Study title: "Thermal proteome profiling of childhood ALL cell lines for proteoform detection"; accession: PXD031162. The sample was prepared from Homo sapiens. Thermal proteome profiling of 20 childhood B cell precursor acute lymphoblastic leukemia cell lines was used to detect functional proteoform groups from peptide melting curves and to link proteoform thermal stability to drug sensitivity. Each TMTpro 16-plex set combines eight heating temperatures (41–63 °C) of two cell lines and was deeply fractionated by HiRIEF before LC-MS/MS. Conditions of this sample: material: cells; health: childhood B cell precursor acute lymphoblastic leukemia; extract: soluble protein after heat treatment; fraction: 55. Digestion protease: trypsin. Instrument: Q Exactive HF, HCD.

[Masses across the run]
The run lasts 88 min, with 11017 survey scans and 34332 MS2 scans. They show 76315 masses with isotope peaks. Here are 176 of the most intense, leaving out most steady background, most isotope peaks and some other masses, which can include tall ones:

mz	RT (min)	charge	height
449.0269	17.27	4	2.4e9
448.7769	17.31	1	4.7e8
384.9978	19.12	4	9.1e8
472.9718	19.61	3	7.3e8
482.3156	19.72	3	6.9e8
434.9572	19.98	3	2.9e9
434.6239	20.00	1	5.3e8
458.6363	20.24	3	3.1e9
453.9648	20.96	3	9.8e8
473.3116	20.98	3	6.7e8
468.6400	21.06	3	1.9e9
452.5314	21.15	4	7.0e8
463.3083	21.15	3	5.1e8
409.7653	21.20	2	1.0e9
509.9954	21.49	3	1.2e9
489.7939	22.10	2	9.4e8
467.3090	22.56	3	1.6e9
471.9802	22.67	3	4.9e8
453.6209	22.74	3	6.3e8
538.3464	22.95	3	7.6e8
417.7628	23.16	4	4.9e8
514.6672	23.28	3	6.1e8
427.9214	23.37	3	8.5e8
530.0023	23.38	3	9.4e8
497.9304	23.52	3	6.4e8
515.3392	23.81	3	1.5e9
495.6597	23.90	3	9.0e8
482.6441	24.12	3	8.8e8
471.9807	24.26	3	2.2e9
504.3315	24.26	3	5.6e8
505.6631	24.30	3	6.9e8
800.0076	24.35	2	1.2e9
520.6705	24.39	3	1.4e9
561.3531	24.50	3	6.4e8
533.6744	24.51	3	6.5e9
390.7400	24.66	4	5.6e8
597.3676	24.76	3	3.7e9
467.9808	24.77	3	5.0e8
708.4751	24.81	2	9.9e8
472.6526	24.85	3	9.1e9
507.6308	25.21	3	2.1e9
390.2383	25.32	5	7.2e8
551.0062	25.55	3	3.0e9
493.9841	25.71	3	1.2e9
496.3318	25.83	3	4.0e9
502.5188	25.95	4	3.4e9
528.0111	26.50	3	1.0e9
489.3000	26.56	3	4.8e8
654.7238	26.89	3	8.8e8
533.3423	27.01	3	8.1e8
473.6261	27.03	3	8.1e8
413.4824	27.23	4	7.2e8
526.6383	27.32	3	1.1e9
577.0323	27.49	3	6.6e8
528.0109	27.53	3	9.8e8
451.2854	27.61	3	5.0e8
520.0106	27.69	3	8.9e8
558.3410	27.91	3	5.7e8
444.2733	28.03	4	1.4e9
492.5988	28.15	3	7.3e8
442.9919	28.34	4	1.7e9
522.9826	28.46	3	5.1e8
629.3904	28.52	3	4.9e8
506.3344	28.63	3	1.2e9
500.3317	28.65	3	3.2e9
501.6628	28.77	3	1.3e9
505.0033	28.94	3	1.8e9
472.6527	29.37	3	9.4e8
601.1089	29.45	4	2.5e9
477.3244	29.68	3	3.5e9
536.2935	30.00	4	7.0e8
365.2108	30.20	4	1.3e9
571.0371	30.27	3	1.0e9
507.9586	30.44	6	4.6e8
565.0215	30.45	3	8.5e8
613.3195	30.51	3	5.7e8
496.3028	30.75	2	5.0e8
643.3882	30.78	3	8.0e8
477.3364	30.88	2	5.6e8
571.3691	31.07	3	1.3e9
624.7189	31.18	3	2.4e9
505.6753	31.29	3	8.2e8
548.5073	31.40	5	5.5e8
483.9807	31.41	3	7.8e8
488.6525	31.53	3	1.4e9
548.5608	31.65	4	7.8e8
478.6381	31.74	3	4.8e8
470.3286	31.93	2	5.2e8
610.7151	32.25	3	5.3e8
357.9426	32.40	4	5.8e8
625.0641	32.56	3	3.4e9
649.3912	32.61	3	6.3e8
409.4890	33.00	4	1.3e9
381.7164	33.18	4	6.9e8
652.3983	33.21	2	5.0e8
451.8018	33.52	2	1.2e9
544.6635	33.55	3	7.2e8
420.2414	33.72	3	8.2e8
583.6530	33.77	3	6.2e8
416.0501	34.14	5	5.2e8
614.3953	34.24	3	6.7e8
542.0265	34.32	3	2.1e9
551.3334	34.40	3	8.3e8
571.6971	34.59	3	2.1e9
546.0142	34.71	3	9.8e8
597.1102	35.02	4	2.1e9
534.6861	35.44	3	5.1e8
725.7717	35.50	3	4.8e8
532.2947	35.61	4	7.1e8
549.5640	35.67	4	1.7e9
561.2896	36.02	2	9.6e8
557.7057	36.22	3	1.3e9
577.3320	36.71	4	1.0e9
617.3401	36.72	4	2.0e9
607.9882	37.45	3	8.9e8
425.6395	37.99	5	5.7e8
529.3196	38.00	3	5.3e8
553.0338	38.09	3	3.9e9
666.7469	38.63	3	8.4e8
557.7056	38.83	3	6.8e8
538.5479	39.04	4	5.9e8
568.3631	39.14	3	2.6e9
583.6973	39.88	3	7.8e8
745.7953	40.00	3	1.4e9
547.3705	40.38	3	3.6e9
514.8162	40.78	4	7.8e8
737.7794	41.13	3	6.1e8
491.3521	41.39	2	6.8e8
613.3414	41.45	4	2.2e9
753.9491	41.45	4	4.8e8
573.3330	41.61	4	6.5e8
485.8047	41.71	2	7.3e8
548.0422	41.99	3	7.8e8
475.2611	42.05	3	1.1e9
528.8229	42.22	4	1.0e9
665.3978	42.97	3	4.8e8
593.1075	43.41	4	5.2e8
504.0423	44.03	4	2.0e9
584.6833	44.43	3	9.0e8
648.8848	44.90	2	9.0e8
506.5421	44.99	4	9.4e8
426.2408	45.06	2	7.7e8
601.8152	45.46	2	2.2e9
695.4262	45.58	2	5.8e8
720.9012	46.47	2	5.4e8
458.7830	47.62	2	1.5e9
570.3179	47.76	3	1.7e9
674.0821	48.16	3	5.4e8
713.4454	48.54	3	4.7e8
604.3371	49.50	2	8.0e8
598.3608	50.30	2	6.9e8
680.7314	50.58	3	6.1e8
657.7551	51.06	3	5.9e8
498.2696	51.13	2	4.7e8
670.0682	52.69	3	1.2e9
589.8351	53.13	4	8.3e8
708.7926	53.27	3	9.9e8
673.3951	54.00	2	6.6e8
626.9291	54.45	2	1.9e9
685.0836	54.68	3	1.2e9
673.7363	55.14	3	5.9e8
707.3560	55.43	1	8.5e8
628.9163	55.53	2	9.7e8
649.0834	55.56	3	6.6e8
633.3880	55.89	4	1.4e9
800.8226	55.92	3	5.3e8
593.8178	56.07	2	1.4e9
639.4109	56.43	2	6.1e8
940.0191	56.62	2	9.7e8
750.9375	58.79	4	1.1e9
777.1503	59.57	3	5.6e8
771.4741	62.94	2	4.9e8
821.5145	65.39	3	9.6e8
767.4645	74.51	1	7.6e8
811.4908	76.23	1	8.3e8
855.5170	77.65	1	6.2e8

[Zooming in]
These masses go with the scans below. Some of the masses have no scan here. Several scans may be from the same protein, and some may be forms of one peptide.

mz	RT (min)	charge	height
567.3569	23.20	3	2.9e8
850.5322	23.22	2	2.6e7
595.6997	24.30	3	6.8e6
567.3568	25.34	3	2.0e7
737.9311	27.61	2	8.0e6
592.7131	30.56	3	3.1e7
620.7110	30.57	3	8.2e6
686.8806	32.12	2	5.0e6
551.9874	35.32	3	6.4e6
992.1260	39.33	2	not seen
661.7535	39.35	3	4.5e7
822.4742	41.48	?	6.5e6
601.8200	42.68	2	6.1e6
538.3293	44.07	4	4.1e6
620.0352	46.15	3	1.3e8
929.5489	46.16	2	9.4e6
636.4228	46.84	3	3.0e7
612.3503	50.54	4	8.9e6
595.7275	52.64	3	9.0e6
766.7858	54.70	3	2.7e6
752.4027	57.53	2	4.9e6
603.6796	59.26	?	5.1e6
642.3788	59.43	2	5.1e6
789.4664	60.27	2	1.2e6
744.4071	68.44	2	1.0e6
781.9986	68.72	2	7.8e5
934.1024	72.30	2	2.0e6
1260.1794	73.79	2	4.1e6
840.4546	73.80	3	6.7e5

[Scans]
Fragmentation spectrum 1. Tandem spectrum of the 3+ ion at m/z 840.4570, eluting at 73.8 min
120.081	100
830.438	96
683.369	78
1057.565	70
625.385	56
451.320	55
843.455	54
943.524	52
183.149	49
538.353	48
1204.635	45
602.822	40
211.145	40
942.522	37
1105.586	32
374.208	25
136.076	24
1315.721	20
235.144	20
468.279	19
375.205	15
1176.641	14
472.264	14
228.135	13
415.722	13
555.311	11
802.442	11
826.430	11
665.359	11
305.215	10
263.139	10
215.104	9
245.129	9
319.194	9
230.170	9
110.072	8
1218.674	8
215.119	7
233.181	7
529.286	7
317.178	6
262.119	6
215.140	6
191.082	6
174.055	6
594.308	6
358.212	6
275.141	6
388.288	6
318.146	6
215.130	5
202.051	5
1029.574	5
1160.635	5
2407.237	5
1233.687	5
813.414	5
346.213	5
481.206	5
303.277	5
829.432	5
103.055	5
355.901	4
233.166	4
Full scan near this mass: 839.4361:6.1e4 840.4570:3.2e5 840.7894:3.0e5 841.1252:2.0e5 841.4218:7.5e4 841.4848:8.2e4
Assignment: [TMTpro]-YSQFINFPIYVW[Dioxidation]SSK[TMTpro] [very likely, 90%]
Ion assignments: 451.320 = y1 | 538.353 = y2 | 625.385 = y3 | 843.455 = y4 | 942.522 = y5 | 1105.586 = y6 | 1218.674 = y7 | 1315.721 = y8 | 468.279 = b1 | 555.311 = b2 | 683.369 = b3 | 830.438 = b4 | 943.524 = b5 | 1057.565 = b6 | 1204.635 = b7 | 826.430 = y4-NH3 | 665.359 = b3-H2O | 813.414 = b4-NH3 | 802.442 = a4 | 1029.574 = a6 | 1176.641 = a7 | 183.149 = int. PI-CO | 211.145 = int. PI | 228.135 = int. IN | 235.144 = int. YV-CO | 245.129 = int. FP | 262.119 = int. NF | 263.139 = int. YV | 318.146 = int. VW[Dioxidation] | 358.212 = int. FPI | 374.208 = int. PIY | 375.205 = int. FIN | 481.206 = int. YVW[Dioxidation] | 120.081 = F immonium | 136.076 = Y immonium | 305.215 = tag ion

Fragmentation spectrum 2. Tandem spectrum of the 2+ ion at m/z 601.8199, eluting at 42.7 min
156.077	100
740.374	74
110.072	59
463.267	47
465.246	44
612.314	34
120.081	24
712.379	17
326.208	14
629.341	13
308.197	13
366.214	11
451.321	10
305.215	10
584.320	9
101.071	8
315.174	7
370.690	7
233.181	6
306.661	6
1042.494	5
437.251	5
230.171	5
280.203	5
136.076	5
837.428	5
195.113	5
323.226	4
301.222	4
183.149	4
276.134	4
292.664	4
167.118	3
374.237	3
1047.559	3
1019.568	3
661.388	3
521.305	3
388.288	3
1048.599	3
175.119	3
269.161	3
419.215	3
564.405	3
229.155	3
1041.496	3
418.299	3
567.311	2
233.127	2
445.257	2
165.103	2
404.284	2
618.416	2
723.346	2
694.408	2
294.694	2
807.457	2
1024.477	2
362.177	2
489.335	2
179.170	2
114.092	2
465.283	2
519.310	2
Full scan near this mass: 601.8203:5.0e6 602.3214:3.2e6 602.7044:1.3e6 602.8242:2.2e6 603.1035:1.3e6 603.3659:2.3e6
Assignment: [TMTpro]-C[Carbamidomethyl]FQPPIH [near certain, 99%]
Ion assignments: 156.077 = y1 | 269.161 = y2 | 366.214 = y3 | 463.267 = y4 | 465.246 = b1 | 612.314 = b2 | 740.374 = b3 | 837.428 = b4 | 1047.559 = b6 | 445.257 = y4-H2O | 723.346 = b3-NH3 | 437.251 = a1 | 584.320 = a2 | 712.379 = a3 | 1019.568 = a6 | 167.118 = int. PP-CO | 195.113 = int. PP | 276.134 = int. FQ | 308.197 = int. PPI | 101.071 = Q immonium | 110.072 = H immonium | 120.081 = F immonium | 305.215 = tag ion

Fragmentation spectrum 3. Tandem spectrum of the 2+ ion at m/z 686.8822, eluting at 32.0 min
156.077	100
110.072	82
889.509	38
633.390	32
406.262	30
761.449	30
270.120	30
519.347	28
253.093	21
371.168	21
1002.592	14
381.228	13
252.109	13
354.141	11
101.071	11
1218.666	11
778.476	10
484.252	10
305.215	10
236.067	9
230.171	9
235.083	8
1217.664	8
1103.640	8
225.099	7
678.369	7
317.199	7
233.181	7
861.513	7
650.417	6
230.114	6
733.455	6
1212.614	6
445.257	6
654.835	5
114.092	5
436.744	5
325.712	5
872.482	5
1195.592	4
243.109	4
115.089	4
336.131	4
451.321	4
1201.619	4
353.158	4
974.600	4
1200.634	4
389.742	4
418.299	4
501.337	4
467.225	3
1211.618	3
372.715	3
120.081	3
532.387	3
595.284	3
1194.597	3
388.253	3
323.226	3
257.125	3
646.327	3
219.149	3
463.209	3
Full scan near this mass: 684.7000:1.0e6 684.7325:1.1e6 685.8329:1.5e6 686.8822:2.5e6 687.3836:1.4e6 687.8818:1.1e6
Assignment: [TMTpro]-TLNQQLTNH [near certain, 99%]
Ion assignments: 156.077 = y1 | 270.120 = y2 | 371.168 = y3 | 484.252 = y4 | 406.262 = b1 | 519.347 = b2 | 633.390 = b3 | 761.449 = b4 | 889.509 = b5 | 1002.592 = b6 | 1103.640 = b7 | 252.109 = y2-H2O | 253.093 = y2-NH3 | 353.158 = y3-H2O | 354.141 = y3-NH3 | 467.225 = y4-NH3 | 595.284 = y5-NH3 | 501.337 = b2-H2O | 872.482 = b5-NH3 | 733.455 = a4 | 861.513 = a5 | 974.600 = a6 | 678.369 = prec-NH3^2+ | 243.109 = int. NQ | 257.125 = int. QQ | 101.071 = Q immonium | 110.072 = H immonium | 305.215 = tag ion

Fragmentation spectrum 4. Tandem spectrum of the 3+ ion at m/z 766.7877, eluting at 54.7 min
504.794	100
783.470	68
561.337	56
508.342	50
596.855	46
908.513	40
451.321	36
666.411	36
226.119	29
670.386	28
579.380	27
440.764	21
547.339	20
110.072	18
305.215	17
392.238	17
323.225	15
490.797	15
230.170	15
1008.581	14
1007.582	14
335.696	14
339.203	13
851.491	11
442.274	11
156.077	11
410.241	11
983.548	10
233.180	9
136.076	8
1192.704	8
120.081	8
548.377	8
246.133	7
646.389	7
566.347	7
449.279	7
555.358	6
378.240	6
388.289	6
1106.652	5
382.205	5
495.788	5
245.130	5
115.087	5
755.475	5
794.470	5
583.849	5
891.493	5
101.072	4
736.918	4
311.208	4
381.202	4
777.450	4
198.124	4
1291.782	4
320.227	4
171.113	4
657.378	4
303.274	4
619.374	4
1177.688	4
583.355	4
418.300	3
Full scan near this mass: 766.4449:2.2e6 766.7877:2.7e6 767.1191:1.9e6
Assignment: [TMTpro]-HLDLPQIAVVGGQSAGK[TMTpro] [near certain, 99%]
Ion assignments: 451.321 = y1 | 508.342 = y2 | 579.380 = y3 | 666.411 = y4 | 794.470 = y5 | 851.491 = y6 | 908.513 = y7 | 1007.582 = y8 | 1106.652 = y9 | 1177.688 = y10 | 442.274 = b1 | 555.358 = b2 | 670.386 = b3 | 335.696 = b3^2+ | 783.470 = b4 | 392.238 = b4^2+ | 440.764 = b5^2+ | 1008.581 = b6 | 504.794 = b6^2+ | 561.337 = b7^2+ | 1192.704 = b8 | 596.855 = b8^2+ | 1291.782 = b9 | 646.389 = b9^2+ | 777.450 = y5-NH3 | 891.493 = y7-NH3 | 495.788 = b6-H2O^2+ | 755.475 = a4 | 171.113 = int. AV | 198.124 = int. PQ-CO | 226.119 = int. PQ | 339.203 = int. LPQ | 410.241 = int. PQIA | 101.072 = Q immonium | 110.072 = H immonium | 305.215 = tag ion

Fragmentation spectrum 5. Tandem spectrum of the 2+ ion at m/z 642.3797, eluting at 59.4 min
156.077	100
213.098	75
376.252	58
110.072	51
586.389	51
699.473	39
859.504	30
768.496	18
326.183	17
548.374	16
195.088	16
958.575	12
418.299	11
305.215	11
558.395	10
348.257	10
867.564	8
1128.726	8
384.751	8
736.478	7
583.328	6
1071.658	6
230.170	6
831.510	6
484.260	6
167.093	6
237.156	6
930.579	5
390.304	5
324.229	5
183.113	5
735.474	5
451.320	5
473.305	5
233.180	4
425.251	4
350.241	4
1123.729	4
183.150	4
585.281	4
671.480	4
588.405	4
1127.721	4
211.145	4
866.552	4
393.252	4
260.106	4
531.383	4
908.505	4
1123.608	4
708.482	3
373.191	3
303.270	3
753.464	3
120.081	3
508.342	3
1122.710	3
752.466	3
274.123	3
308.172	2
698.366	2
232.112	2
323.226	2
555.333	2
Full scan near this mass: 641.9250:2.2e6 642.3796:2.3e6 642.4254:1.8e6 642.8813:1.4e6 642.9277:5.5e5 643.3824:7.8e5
Assignment: [TMTpro]-APIIC[Carbamidomethyl]VLGH [near certain, 99%]
Ion assignments: 156.077 = y1 | 213.098 = y2 | 326.183 = y3 | 425.251 = y4 | 585.281 = y5 | 698.366 = y6 | 908.505 = y8 | 376.252 = b1 | 473.305 = b2 | 586.389 = b3 | 699.473 = b4 | 859.504 = b5 | 958.575 = b6 | 1071.658 = b7 | 195.088 = y2-H2O | 308.172 = y3-H2O | 348.257 = a1 | 558.395 = a3 | 671.480 = a4 | 831.510 = a5 | 930.579 = a6 | 183.150 = int. PI-CO | 211.145 = int. PI | 232.112 = int. C[Carbamidomethyl]V-CO | 260.106 = int. C[Carbamidomethyl]V | 274.123 = int. IC[Carbamidomethyl] | 324.229 = int. PII | 373.191 = int. IC[Carbamidomethyl]V | 484.260 = int. PIIC[Carbamidomethyl] | 583.328 = int. PIIC[Carbamidomethyl]V | 110.072 = H immonium | 305.215 = tag ion

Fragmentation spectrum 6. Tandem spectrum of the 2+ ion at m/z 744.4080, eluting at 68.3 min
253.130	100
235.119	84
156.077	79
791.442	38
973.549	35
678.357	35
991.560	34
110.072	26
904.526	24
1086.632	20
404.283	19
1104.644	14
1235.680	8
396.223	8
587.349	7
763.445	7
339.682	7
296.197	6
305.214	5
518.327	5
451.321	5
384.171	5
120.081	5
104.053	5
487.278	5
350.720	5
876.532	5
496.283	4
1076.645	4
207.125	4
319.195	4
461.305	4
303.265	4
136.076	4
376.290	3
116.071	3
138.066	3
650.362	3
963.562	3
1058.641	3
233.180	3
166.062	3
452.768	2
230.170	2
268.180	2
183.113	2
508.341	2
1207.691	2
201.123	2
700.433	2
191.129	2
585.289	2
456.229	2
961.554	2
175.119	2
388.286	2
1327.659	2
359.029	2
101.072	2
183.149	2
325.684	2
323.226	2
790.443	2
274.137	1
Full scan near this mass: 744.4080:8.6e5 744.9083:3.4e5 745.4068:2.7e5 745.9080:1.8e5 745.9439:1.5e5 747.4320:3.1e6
Assignment: [TMTpro]-VGGC[Carbamidomethyl]LLSLMPH [near certain, 99%]
Ion assignments: 156.077 = y1 | 253.130 = y2 | 384.171 = y3 | 404.283 = b1 | 461.305 = b2 | 518.327 = b3 | 678.357 = b4 | 791.442 = b5 | 904.526 = b6 | 991.560 = b7 | 1104.644 = b8 | 1235.680 = b9 | 138.066 = y1-H2O | 235.119 = y2-H2O | 973.549 = b7-H2O | 1086.632 = b8-H2O | 376.290 = a1 | 650.362 = a4 | 763.445 = a5 | 876.532 = a6 | 963.562 = a7 | 1076.645 = a8 | 1207.691 = a9 | 183.113 = int. LS-H2O | 201.123 = int. LS | 104.053 = M immonium | 110.072 = H immonium | 305.214 = tag ion

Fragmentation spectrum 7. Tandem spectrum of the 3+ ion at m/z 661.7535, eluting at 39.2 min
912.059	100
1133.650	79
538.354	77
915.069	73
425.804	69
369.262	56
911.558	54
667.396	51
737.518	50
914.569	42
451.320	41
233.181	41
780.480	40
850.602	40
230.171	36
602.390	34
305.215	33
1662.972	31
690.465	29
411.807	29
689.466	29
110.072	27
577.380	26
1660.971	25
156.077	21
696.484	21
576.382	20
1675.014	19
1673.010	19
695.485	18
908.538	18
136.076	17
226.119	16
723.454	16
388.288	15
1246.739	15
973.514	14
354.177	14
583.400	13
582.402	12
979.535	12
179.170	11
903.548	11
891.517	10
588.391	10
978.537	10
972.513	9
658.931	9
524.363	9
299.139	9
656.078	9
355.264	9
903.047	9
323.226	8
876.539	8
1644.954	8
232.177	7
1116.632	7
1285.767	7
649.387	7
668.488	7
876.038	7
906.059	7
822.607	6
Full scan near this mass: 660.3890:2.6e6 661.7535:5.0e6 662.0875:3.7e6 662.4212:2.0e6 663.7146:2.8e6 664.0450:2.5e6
Assignment: [TMTpro]-K[TMTpro]IPQQLESK[TMTpro] [near certain, 99%]
Ion assignments: 451.320 = y1 | 538.354 = y2 | 667.396 = y3 | 780.480 = y4 | 908.538 = y5 | 1133.650 = y7 | 1246.739 = y8 | 737.518 = b1 | 369.262 = b1^2+ | 850.602 = b2 | 425.804 = b2^2+ | 602.390 = b5^2+ | 658.931 = b6^2+ | 723.454 = b7^2+ | 649.387 = y3-H2O | 891.517 = y5-NH3 | 1116.632 = y7-NH3 | 822.607 = a2 | 656.078 = prec-NH3^3+ | 354.177 = int. PQQ | 305.215 = tag ion

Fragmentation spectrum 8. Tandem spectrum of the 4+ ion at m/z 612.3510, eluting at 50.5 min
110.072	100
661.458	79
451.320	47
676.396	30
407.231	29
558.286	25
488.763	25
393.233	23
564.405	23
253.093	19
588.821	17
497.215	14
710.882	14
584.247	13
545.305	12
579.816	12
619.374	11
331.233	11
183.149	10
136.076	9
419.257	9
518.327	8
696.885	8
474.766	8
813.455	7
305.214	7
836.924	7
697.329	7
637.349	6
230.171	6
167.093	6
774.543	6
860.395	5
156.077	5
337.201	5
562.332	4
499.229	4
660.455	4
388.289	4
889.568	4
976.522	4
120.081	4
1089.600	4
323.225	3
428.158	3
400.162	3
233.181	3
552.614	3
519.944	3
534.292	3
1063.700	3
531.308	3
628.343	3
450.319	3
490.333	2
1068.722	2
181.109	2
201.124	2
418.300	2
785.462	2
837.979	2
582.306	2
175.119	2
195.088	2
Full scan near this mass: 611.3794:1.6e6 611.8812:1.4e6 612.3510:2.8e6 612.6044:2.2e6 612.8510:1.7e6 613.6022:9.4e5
Assignment: [TMTpro]-NVTGHYISPFHDIPLK[TMTpro] [near certain, 99%]
Ion assignments: 451.320 = y1 | 564.405 = y2 | 661.458 = y3 | 331.233 = y3^2+ | 774.543 = y4 | 889.568 = y5 | 419.257 = b1 | 518.327 = b2 | 619.374 = b3 | 676.396 = b4 | 813.455 = b5 | 407.231 = b5^2+ | 976.522 = b6 | 488.763 = b6^2+ | 1089.600 = b7 | 545.305 = b7^2+ | 588.821 = b8^2+ | 637.349 = b9^2+ | 710.882 = b10^2+ | 519.944 = b11^3+ | 836.924 = b12^2+ | 558.286 = b12^3+ | 579.816 = b8-H2O^2+ | 490.333 = a2 | 785.462 = a5 | 167.093 = int. GH-CO | 195.088 = int. GH | 201.124 = int. VT | 253.093 = int. HD | 400.162 = int. FHD | 497.215 = int. PFHD | 110.072 = H immonium | 120.081 = F immonium | 136.076 = Y immonium | 305.214 = tag ion

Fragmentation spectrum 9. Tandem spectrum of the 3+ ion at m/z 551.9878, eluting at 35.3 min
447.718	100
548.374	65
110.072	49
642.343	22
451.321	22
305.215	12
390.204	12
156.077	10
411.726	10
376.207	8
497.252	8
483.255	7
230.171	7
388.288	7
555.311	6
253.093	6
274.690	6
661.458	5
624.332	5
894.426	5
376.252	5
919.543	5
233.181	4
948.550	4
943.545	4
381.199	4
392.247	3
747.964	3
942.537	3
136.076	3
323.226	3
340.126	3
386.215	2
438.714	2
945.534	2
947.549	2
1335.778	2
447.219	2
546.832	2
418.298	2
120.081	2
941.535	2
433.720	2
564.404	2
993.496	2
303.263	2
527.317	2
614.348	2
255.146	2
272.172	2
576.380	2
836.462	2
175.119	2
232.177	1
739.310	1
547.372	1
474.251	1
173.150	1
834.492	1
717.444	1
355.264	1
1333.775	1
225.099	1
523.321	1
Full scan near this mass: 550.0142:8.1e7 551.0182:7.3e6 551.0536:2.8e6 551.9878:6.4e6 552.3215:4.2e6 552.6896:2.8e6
Assignment: [TMTpro]-SYSHDVLPK[TMTpro] [near certain, 99%]
Ion assignments: 451.321 = y1 | 548.374 = y2 | 274.690 = y2^2+ | 661.458 = y3 | 392.247 = b1 | 555.311 = b2 | 642.343 = b3 | 390.204 = b4^2+ | 894.426 = b5 | 447.718 = b5^2+ | 993.496 = b6 | 497.252 = b6^2+ | 624.332 = b3-H2O | 381.199 = b4-H2O^2+ | 438.714 = b5-H2O^2+ | 527.317 = a2 | 614.348 = a3 | 225.099 = int. SH | 253.093 = int. HD | 340.126 = int. SHD | 110.072 = H immonium | 136.076 = Y immonium | 305.215 = tag ion

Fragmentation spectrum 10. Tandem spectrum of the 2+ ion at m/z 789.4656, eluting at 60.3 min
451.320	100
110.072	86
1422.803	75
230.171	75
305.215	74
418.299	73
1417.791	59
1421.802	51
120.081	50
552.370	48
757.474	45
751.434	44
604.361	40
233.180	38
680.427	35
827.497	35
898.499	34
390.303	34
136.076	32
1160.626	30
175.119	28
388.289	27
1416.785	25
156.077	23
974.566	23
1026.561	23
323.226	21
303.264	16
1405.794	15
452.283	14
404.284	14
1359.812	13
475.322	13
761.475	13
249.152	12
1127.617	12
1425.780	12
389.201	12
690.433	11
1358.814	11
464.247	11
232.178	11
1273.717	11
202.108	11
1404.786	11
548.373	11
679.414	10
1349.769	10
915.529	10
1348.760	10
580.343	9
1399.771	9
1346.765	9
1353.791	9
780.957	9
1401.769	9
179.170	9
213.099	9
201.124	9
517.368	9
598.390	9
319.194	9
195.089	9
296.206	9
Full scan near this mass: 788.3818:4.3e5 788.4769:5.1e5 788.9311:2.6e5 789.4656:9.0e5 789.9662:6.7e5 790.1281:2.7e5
Assignment: [TMTpro]-LGEFFQTK[TMTpro] [near certain, 99%]
Ion assignments: 451.320 = y1 | 552.370 = y2 | 680.427 = y3 | 827.497 = y4 | 974.566 = y5 | 1160.626 = y7 | 418.299 = b1 | 475.322 = b2 | 604.361 = b3 | 751.434 = b4 | 898.499 = b5 | 1026.561 = b6 | 1127.617 = b7 | 390.303 = a1 | 780.957 = prec-NH3^2+ | 120.081 = F immonium | 305.215 = tag ion

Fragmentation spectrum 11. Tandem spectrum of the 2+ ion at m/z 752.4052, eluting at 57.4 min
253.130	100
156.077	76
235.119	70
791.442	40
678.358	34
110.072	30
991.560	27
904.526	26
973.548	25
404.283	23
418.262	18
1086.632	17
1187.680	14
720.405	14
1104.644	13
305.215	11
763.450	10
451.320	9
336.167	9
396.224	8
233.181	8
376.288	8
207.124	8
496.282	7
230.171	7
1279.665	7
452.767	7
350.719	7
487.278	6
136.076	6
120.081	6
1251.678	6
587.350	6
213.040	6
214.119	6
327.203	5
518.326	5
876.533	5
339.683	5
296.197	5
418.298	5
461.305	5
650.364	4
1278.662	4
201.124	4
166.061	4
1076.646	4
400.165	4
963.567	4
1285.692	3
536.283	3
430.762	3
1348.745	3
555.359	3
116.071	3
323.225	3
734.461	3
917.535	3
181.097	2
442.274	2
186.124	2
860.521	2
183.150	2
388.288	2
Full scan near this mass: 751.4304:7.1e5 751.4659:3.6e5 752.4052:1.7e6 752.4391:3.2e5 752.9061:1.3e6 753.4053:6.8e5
Against scan 6, the neutral mass is about 15.99 Da heavier. Recurring here: that scan's b3, b4, b5, b6, b7, b8, y1 and y2. Moved by the same mass: that scan's b9 to 1251.678, y3 to 400.165.
Assignment: [TMTpro]-VGGC[Carbamidomethyl]LLSLM[Oxidation]PH [near certain, 99%]
Ion assignments: 156.077 = y1 | 253.130 = y2 | 400.165 = y3 | 404.283 = b1 | 461.305 = b2 | 518.326 = b3 | 678.358 = b4 | 791.442 = b5 | 904.526 = b6 | 991.560 = b7 | 1104.644 = b8 | 1251.678 = b9 | 235.119 = y2-H2O | 336.167 = y3-CH4SO | 536.283 = y5-CH4SO | 973.548 = b7-H2O | 1086.632 = b8-H2O | 1187.680 = b9-CH4SO | 376.288 = a1 | 650.364 = a4 | 763.450 = a5 | 876.533 = a6 | 963.567 = a7 | 1076.646 = a8 | 720.405 = prec-CH4SO^2+ | 201.124 = int. LS | 110.072 = H immonium | 305.215 = tag ion

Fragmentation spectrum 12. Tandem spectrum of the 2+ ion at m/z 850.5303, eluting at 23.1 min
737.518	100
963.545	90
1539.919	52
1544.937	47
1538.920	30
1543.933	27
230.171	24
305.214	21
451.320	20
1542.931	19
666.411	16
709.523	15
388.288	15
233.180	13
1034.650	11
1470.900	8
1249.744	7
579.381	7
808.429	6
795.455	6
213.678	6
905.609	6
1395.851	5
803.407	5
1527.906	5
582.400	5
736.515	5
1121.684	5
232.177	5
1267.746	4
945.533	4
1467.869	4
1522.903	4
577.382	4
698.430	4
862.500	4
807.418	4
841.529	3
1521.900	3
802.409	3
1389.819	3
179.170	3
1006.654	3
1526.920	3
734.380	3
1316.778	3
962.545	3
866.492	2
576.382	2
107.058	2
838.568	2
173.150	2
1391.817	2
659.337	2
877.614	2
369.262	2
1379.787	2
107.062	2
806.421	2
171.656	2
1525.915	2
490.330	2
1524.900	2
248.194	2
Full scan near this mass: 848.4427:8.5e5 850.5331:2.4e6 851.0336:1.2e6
Assignment: [TMTpro]-K[TMTpro]PAESQK[TMTpro] [near certain, 99%]
Ion assignments: 451.320 = y1 | 579.381 = y2 | 666.411 = y3 | 795.455 = y4 | 866.492 = y5 | 963.545 = y6 | 737.518 = b1 | 905.609 = b3 | 1034.650 = b4 | 1121.684 = b5 | 1249.744 = b6 | 945.533 = y6-H2O | 709.523 = a1 | 877.614 = a3 | 1006.654 = a4 | 841.529 = prec-H2O^2+ | 305.214 = tag ion

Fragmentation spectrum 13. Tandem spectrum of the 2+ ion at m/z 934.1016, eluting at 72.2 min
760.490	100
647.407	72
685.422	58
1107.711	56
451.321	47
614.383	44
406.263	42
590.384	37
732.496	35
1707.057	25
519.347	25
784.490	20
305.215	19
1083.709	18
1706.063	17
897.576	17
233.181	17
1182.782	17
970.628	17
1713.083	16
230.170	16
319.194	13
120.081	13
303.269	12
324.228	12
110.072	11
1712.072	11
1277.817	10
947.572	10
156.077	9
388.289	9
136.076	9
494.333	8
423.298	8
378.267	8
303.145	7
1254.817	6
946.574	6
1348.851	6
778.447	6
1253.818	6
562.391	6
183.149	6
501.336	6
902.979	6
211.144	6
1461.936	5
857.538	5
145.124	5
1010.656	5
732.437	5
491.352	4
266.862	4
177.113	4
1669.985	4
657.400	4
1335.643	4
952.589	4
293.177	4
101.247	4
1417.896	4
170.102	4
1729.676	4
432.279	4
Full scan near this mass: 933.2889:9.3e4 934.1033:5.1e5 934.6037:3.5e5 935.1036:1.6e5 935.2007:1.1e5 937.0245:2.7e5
Assignment: [TMTpro]-TLAGLPLLVAYK[TMTpro] [near certain, 99%]
Ion assignments: 451.321 = y1 | 614.383 = y2 | 685.422 = y3 | 784.490 = y4 | 897.576 = y5 | 1010.656 = y6 | 1107.711 = y7 | 1277.817 = y9 | 1348.851 = y10 | 1461.936 = y11 | 406.263 = b1 | 519.347 = b2 | 590.384 = b3 | 647.407 = b4 | 760.490 = b5 | 857.538 = b6 | 970.628 = b7 | 1083.709 = b8 | 1182.782 = b9 | 1253.818 = b10 | 501.336 = b2-H2O | 378.267 = a1 | 491.352 = a2 | 562.391 = a3 | 732.496 = a5 | 183.149 = int. LP-CO | 211.144 = int. LP | 324.228 = int. LPL | 423.298 = int. PLLV | 494.333 = int. PLLVA | 657.400 = int. PLLVAY | 136.076 = Y immonium | 305.215 = tag ion | 1254.817 = b10 isotope

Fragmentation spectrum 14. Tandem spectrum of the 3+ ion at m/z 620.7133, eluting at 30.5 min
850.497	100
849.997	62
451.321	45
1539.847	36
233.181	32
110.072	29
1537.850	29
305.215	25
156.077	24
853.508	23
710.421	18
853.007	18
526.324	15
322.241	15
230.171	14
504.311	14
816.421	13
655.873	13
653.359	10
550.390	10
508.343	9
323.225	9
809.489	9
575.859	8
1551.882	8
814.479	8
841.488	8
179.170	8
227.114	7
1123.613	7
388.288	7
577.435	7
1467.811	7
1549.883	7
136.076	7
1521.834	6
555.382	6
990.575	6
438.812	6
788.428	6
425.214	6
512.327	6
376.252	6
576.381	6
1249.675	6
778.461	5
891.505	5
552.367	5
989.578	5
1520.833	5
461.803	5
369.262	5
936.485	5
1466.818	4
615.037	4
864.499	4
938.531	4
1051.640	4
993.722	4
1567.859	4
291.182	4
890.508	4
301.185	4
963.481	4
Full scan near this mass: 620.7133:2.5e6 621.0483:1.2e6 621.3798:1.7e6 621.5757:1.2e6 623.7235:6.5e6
Assignment: [TMTpro]-K[TMTpro]GQEVC[Carbamidomethyl]VK[TMTpro] [near certain, 99%]
Ion assignments: 451.321 = y1 | 550.390 = y2 | 710.421 = y3 | 809.489 = y4 | 938.531 = y5 | 1123.613 = y7 | 369.262 = b1^2+ | 461.803 = b3^2+ | 1051.640 = b4 | 526.324 = b4^2+ | 575.859 = b5^2+ | 655.873 = b6^2+ | 615.037 = prec-NH3^3+ | 305.215 = tag ion

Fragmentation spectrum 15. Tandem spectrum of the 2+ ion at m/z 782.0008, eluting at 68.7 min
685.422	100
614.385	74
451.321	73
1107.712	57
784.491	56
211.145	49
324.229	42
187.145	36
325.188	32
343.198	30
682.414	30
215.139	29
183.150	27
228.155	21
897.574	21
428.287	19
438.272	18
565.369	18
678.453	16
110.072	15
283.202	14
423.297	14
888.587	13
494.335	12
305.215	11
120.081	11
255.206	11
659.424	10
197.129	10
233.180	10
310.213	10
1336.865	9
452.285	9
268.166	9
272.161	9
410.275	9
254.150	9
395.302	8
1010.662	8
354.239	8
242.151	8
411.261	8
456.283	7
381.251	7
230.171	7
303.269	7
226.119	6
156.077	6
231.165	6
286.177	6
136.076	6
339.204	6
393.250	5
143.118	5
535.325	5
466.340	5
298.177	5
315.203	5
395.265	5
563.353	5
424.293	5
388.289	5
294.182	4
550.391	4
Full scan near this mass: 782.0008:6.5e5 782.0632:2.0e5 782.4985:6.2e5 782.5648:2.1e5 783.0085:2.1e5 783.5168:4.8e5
Relative to scan 13, the neutral mass is about 304.20 Da lighter. Shared peaks include scan 13's y1, y2, y3, y4, y5, y6 and y7. Moved by the same mass: scan 13's b2 to 215.139, b3 to 286.177, b4 to 343.198, b5 to 456.283.
Assignment: TLAGLPLLVAYK[TMTpro] [near certain, 99%]
Ion assignments: 451.321 = y1 | 614.385 = y2 | 685.422 = y3 | 784.491 = y4 | 897.574 = y5 | 1010.662 = y6 | 1107.712 = y7 | 215.139 = b2 | 286.177 = b3 | 343.198 = b4 | 456.283 = b5 | 197.129 = b2-H2O | 268.166 = b3-H2O | 325.188 = b4-H2O | 438.272 = b5-H2O | 535.325 = b6-H2O | 187.145 = a2 | 315.203 = a4 | 428.287 = a5 | 183.150 = int. LP-CO | 211.145 = int. LP | 242.151 = int. LAG | 324.229 = int. LPL | 339.204 = int. AGLP | 381.251 = int. GLPL | 423.297 = int. PLLV | 494.335 = int. PLLVA | 136.076 = Y immonium | 305.215 = tag ion

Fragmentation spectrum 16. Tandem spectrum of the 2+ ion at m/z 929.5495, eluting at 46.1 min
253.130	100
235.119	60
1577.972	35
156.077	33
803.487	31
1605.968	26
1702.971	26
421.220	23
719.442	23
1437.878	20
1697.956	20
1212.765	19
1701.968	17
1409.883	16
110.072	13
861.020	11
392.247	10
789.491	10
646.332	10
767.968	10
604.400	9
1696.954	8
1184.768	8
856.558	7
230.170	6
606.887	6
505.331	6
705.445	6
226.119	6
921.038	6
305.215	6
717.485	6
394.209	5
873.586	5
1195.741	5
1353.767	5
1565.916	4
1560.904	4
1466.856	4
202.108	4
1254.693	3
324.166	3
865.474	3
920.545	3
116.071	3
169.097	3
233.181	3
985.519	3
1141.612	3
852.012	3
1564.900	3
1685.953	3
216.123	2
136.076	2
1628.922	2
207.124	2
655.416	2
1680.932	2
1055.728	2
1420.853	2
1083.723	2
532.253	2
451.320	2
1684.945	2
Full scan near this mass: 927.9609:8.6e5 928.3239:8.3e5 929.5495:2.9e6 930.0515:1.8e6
Assignment: [TMTpro]-SIVIRPLEPQPAPH [near certain, 99%]
Ion assignments: 156.077 = y1 | 253.130 = y2 | 324.166 = y3 | 421.220 = y4 | 646.332 = y6 | 985.519 = y9 | 1141.612 = y10 | 1254.693 = y11 | 1353.767 = y12 | 1466.856 = y13 | 392.247 = b1 | 505.331 = b2 | 604.400 = b3 | 717.485 = b4 | 873.586 = b5 | 1083.723 = b7 | 1212.765 = b8 | 606.887 = b8^2+ | 655.416 = b9^2+ | 1437.878 = b10 | 719.442 = b10^2+ | 767.968 = b11^2+ | 1605.968 = b12 | 803.487 = b12^2+ | 852.012 = b13^2+ | 235.119 = y2-H2O | 532.253 = y5-NH3 | 856.558 = b5-NH3 | 1195.741 = b8-NH3 | 1420.853 = b10-NH3 | 1055.728 = a7 | 1184.768 = a8 | 1409.883 = a10 | 1577.972 = a12 | 920.545 = prec-H2O^2+ | 921.038 = prec-NH3^2+ | 169.097 = int. PA | 226.119 = int. PQ | 394.209 = int. PQPA | 110.072 = H immonium | 305.215 = tag ion

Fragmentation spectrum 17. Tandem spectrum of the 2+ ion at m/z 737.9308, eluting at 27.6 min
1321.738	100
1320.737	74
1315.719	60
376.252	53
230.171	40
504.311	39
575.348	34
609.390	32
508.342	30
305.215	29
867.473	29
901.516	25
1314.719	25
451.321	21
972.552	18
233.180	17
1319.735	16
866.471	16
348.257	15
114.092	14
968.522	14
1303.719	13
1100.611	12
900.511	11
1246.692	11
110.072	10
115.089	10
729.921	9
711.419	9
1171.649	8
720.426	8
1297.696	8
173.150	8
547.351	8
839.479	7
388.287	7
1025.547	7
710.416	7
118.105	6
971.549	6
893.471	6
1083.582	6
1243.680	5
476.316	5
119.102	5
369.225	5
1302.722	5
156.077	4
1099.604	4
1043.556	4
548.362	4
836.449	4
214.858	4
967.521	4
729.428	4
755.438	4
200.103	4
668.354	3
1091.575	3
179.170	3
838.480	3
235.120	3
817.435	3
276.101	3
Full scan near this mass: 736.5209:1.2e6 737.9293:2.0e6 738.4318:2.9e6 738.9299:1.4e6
Assignment: [TMTpro]-AQAYQTGK[TMTpro] [near certain, 99%]
Ion assignments: 451.321 = y1 | 508.342 = y2 | 609.390 = y3 | 369.225 = y4^2+ | 900.511 = y5 | 971.549 = y6 | 1099.604 = y7 | 376.252 = b1 | 504.311 = b2 | 575.348 = b3 | 866.471 = b5 | 967.521 = b6 | 720.426 = y4-NH3 | 348.257 = a1 | 476.316 = a2 | 547.351 = a3 | 838.480 = a5 | 305.215 = tag ion

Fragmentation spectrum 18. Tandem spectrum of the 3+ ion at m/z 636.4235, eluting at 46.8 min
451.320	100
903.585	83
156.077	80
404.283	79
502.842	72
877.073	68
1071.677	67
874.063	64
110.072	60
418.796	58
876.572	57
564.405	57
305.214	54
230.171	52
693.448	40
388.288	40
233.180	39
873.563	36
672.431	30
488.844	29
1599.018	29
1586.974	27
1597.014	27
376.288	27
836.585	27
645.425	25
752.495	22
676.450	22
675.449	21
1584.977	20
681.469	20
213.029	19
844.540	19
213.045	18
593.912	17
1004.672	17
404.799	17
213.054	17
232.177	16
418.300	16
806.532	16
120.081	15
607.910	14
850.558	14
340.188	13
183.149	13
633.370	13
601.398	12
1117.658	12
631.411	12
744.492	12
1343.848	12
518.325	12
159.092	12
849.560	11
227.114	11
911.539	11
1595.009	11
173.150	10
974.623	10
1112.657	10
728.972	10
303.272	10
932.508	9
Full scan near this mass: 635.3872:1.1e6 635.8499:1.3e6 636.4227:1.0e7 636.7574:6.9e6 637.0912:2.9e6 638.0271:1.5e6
Assignment: [TMTpro]-VK[TMTpro]PAPLEIK[TMTpro] [near certain, 99%]
Ion assignments: 451.320 = y1 | 564.405 = y2 | 693.448 = y3 | 806.532 = y4 | 903.585 = y5 | 974.623 = y6 | 1071.677 = y7 | 752.495 = y8^2+ | 404.283 = b1 | 836.585 = b2 | 418.796 = b2^2+ | 1004.672 = b4 | 502.842 = b4^2+ | 607.910 = b6^2+ | 1343.848 = b7 | 672.431 = b7^2+ | 728.972 = b8^2+ | 376.288 = a1 | 340.188 = int. PLE | 601.398 = int. K[TMTpro]PA | 305.214 = tag ion

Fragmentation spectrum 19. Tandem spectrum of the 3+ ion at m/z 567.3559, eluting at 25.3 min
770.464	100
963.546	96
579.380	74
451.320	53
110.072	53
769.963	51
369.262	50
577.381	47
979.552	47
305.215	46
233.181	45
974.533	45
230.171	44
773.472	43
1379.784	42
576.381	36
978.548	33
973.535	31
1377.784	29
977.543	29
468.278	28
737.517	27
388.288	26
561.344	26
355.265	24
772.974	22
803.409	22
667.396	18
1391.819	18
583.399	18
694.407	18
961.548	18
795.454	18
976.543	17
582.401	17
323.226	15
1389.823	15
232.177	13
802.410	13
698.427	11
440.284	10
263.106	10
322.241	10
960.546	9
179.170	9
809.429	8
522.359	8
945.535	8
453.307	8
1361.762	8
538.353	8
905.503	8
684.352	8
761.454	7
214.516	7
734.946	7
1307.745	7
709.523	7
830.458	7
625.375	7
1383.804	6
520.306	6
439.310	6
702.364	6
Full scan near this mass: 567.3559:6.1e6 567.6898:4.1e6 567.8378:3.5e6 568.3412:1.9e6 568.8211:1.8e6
Assignment: [TMTpro]-K[TMTpro]PATDGAK[TMTpro] [very likely, 90%]
Ion assignments: 451.320 = y1 | 522.359 = y2 | 579.380 = y3 | 694.407 = y4 | 795.454 = y5 | 963.546 = y7 | 737.517 = b1 | 369.262 = b1^2+ | 453.307 = b3^2+ | 561.344 = b5^2+ | 625.375 = b7^2+ | 945.535 = y7-H2O | 709.523 = a1 | 305.215 = tag ion

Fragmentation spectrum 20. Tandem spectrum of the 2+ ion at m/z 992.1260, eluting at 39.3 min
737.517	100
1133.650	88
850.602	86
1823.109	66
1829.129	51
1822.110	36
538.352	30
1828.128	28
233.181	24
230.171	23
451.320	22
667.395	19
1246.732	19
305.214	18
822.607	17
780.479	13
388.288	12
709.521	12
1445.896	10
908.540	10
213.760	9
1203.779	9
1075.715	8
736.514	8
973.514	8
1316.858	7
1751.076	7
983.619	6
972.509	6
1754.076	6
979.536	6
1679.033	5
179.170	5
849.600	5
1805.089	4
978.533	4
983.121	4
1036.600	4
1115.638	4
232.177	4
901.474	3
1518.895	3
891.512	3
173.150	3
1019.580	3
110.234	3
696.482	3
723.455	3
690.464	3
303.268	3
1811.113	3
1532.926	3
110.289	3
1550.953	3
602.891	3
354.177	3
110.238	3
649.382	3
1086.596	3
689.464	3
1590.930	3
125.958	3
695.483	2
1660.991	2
The same neutral mass as scan 7, at another charge and at about the same time. The peaks in common include that scan's b7^2+, y1, y2, y3, y4, y5, y7 and y8.
Assignment: [TMTpro]-K[TMTpro]IPQQLESK[TMTpro] [near certain, 99%]
Ion assignments: 451.320 = y1 | 538.352 = y2 | 667.395 = y3 | 780.479 = y4 | 908.540 = y5 | 1036.600 = y6 | 1133.650 = y7 | 1246.732 = y8 | 737.517 = b1 | 850.602 = b2 | 1075.715 = b4 | 1203.779 = b5 | 1316.858 = b6 | 1445.896 = b7 | 723.455 = b7^2+ | 1532.926 = b8 | 649.382 = y3-H2O | 891.512 = y5-NH3 | 1019.580 = y6-NH3 | 1115.638 = y7-H2O | 709.521 = a1 | 822.607 = a2 | 983.121 = prec-H2O^2+ | 983.619 = prec-NH3^2+ | 354.177 = int. PQQ | 305.214 = tag ion

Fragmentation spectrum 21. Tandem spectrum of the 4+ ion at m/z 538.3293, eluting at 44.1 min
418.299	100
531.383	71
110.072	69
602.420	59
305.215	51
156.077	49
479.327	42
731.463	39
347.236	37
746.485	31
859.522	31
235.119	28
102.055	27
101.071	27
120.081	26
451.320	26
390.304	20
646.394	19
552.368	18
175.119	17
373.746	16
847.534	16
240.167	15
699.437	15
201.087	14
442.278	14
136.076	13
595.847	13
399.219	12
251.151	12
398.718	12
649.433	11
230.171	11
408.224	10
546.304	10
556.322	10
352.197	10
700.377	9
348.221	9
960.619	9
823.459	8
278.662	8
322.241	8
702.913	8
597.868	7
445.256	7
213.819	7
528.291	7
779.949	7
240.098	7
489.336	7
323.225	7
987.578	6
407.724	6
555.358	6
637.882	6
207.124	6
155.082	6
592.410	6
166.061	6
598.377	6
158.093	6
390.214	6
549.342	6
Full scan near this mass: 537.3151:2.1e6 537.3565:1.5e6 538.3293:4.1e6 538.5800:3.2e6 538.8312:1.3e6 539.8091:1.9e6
Assignment: unknown

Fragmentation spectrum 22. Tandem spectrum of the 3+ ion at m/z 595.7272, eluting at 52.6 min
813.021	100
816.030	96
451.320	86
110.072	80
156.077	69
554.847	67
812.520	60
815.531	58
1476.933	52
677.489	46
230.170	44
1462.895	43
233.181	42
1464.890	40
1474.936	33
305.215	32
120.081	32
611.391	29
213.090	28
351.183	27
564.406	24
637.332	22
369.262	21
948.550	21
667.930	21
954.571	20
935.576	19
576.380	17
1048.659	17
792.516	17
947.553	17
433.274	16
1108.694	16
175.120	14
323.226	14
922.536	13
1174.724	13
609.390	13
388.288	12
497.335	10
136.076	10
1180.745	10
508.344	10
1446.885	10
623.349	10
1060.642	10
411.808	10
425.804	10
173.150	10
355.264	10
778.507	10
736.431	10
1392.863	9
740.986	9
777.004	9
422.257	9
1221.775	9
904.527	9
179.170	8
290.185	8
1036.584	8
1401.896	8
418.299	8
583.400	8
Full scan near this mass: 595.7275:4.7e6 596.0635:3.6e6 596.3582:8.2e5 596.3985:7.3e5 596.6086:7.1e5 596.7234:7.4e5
Assignment: [TMTpro]-K[TMTpro]IEEILK[TMTpro] [very likely, 95%]
Ion assignments: 451.320 = y1 | 564.406 = y2 | 677.489 = y3 | 935.576 = y5 | 1048.659 = y6 | 369.262 = b1^2+ | 425.804 = b2^2+ | 1108.694 = b4 | 554.847 = b4^2+ | 1221.775 = b5 | 611.391 = b5^2+ | 667.930 = b6^2+ | 305.215 = tag ion

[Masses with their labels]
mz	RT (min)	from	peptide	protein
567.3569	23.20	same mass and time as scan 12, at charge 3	[TMTpro]-K[TMTpro]PAESQK[TMTpro]	CCNA2
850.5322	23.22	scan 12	[TMTpro]-K[TMTpro]PAESQK[TMTpro]	CCNA2
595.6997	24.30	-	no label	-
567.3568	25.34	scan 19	[TMTpro]-K[TMTpro]PATDGAK[TMTpro]	-
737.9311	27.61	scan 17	[TMTpro]-AQAYQTGK[TMTpro]	HSP90B1 (or a close relative)
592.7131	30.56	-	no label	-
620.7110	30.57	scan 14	[TMTpro]-K[TMTpro]GQEVC[Carbamidomethyl]VK[TMTpro]	EIF5B
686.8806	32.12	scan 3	[TMTpro]-TLNQQLTNH	DNM2
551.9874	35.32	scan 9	[TMTpro]-SYSHDVLPK[TMTpro]	GAB1
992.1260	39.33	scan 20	[TMTpro]-K[TMTpro]IPQQLESK[TMTpro]	EIF5B
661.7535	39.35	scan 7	[TMTpro]-K[TMTpro]IPQQLESK[TMTpro]	EIF5B
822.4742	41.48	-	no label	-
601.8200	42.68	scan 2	[TMTpro]-C[Carbamidomethyl]FQPPIH	CYFIP2 (or a close relative)
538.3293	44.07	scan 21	no label	-
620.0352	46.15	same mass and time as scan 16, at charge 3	[TMTpro]-SIVIRPLEPQPAPH	EFTUD2
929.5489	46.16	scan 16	[TMTpro]-SIVIRPLEPQPAPH	EFTUD2
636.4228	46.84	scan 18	[TMTpro]-VK[TMTpro]PAPLEIK[TMTpro]	GAB1
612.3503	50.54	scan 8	[TMTpro]-NVTGHYISPFHDIPLK[TMTpro]	PPA2
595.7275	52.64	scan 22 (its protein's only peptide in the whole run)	[TMTpro]-K[TMTpro]IEEILK[TMTpro]	TASOR (rests on one peptide)
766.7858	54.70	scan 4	[TMTpro]-HLDLPQIAVVGGQSAGK[TMTpro]	DNM2
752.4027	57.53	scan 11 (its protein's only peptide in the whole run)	[TMTpro]-VGGC[Carbamidomethyl]LLSLM[Oxidation]PH	ARHGEF6 (rests on one peptide)
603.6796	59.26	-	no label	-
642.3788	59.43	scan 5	[TMTpro]-APIIC[Carbamidomethyl]VLGH	EIF5B
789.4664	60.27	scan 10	[TMTpro]-LGEFFQTK[TMTpro]	EFTUD2
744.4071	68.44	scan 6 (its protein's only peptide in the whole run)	[TMTpro]-VGGC[Carbamidomethyl]LLSLMPH	ARHGEF6 (rests on one peptide)
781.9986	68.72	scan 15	TLAGLPLLVAYK[TMTpro]	EIF5B
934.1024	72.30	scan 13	[TMTpro]-TLAGLPLLVAYK[TMTpro]	EIF5B
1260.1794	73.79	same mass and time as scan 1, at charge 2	[TMTpro]-YSQFINFPIYVW[Dioxidation]SSK[TMTpro]	HSP90B1
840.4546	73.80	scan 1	[TMTpro]-YSQFINFPIYVW[Dioxidation]SSK[TMTpro]	HSP90B1

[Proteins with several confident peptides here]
- Scans 1 and 17: 2 peptides of Endoplasmin (HSP90B1, P14625). These scans cover residues 271-285 and 664-671 of its 803 residues. 1 of the peptides could also come from a close relative.
- Scans 3 and 4: 2 peptides of Dynamin-2 (DNM2, P50570). These scans cover residues 28-44 and 280-288 of its 870 residues.
- Scans 5, 7, 13, 14, 15 and 20: 4 peptides of Eukaryotic translation initiation factor 5B (EIF5B, O60841). These scans cover residues 453-461, 631-639, 941-952 and 1153-1160 of its 1220 residues.
- Scans 9 and 18: 2 peptides of GRB2-associated-binding protein 1 (GAB1, Q13480). These scans cover residues 264-272 and 529-537 of its 694 residues.
- Scans 10 and 16: 2 peptides of 116 kDa U5 small nuclear ribonucleoprotein component (EFTUD2, Q15029). These scans cover residues 714-721 and 915-928 of its 972 residues.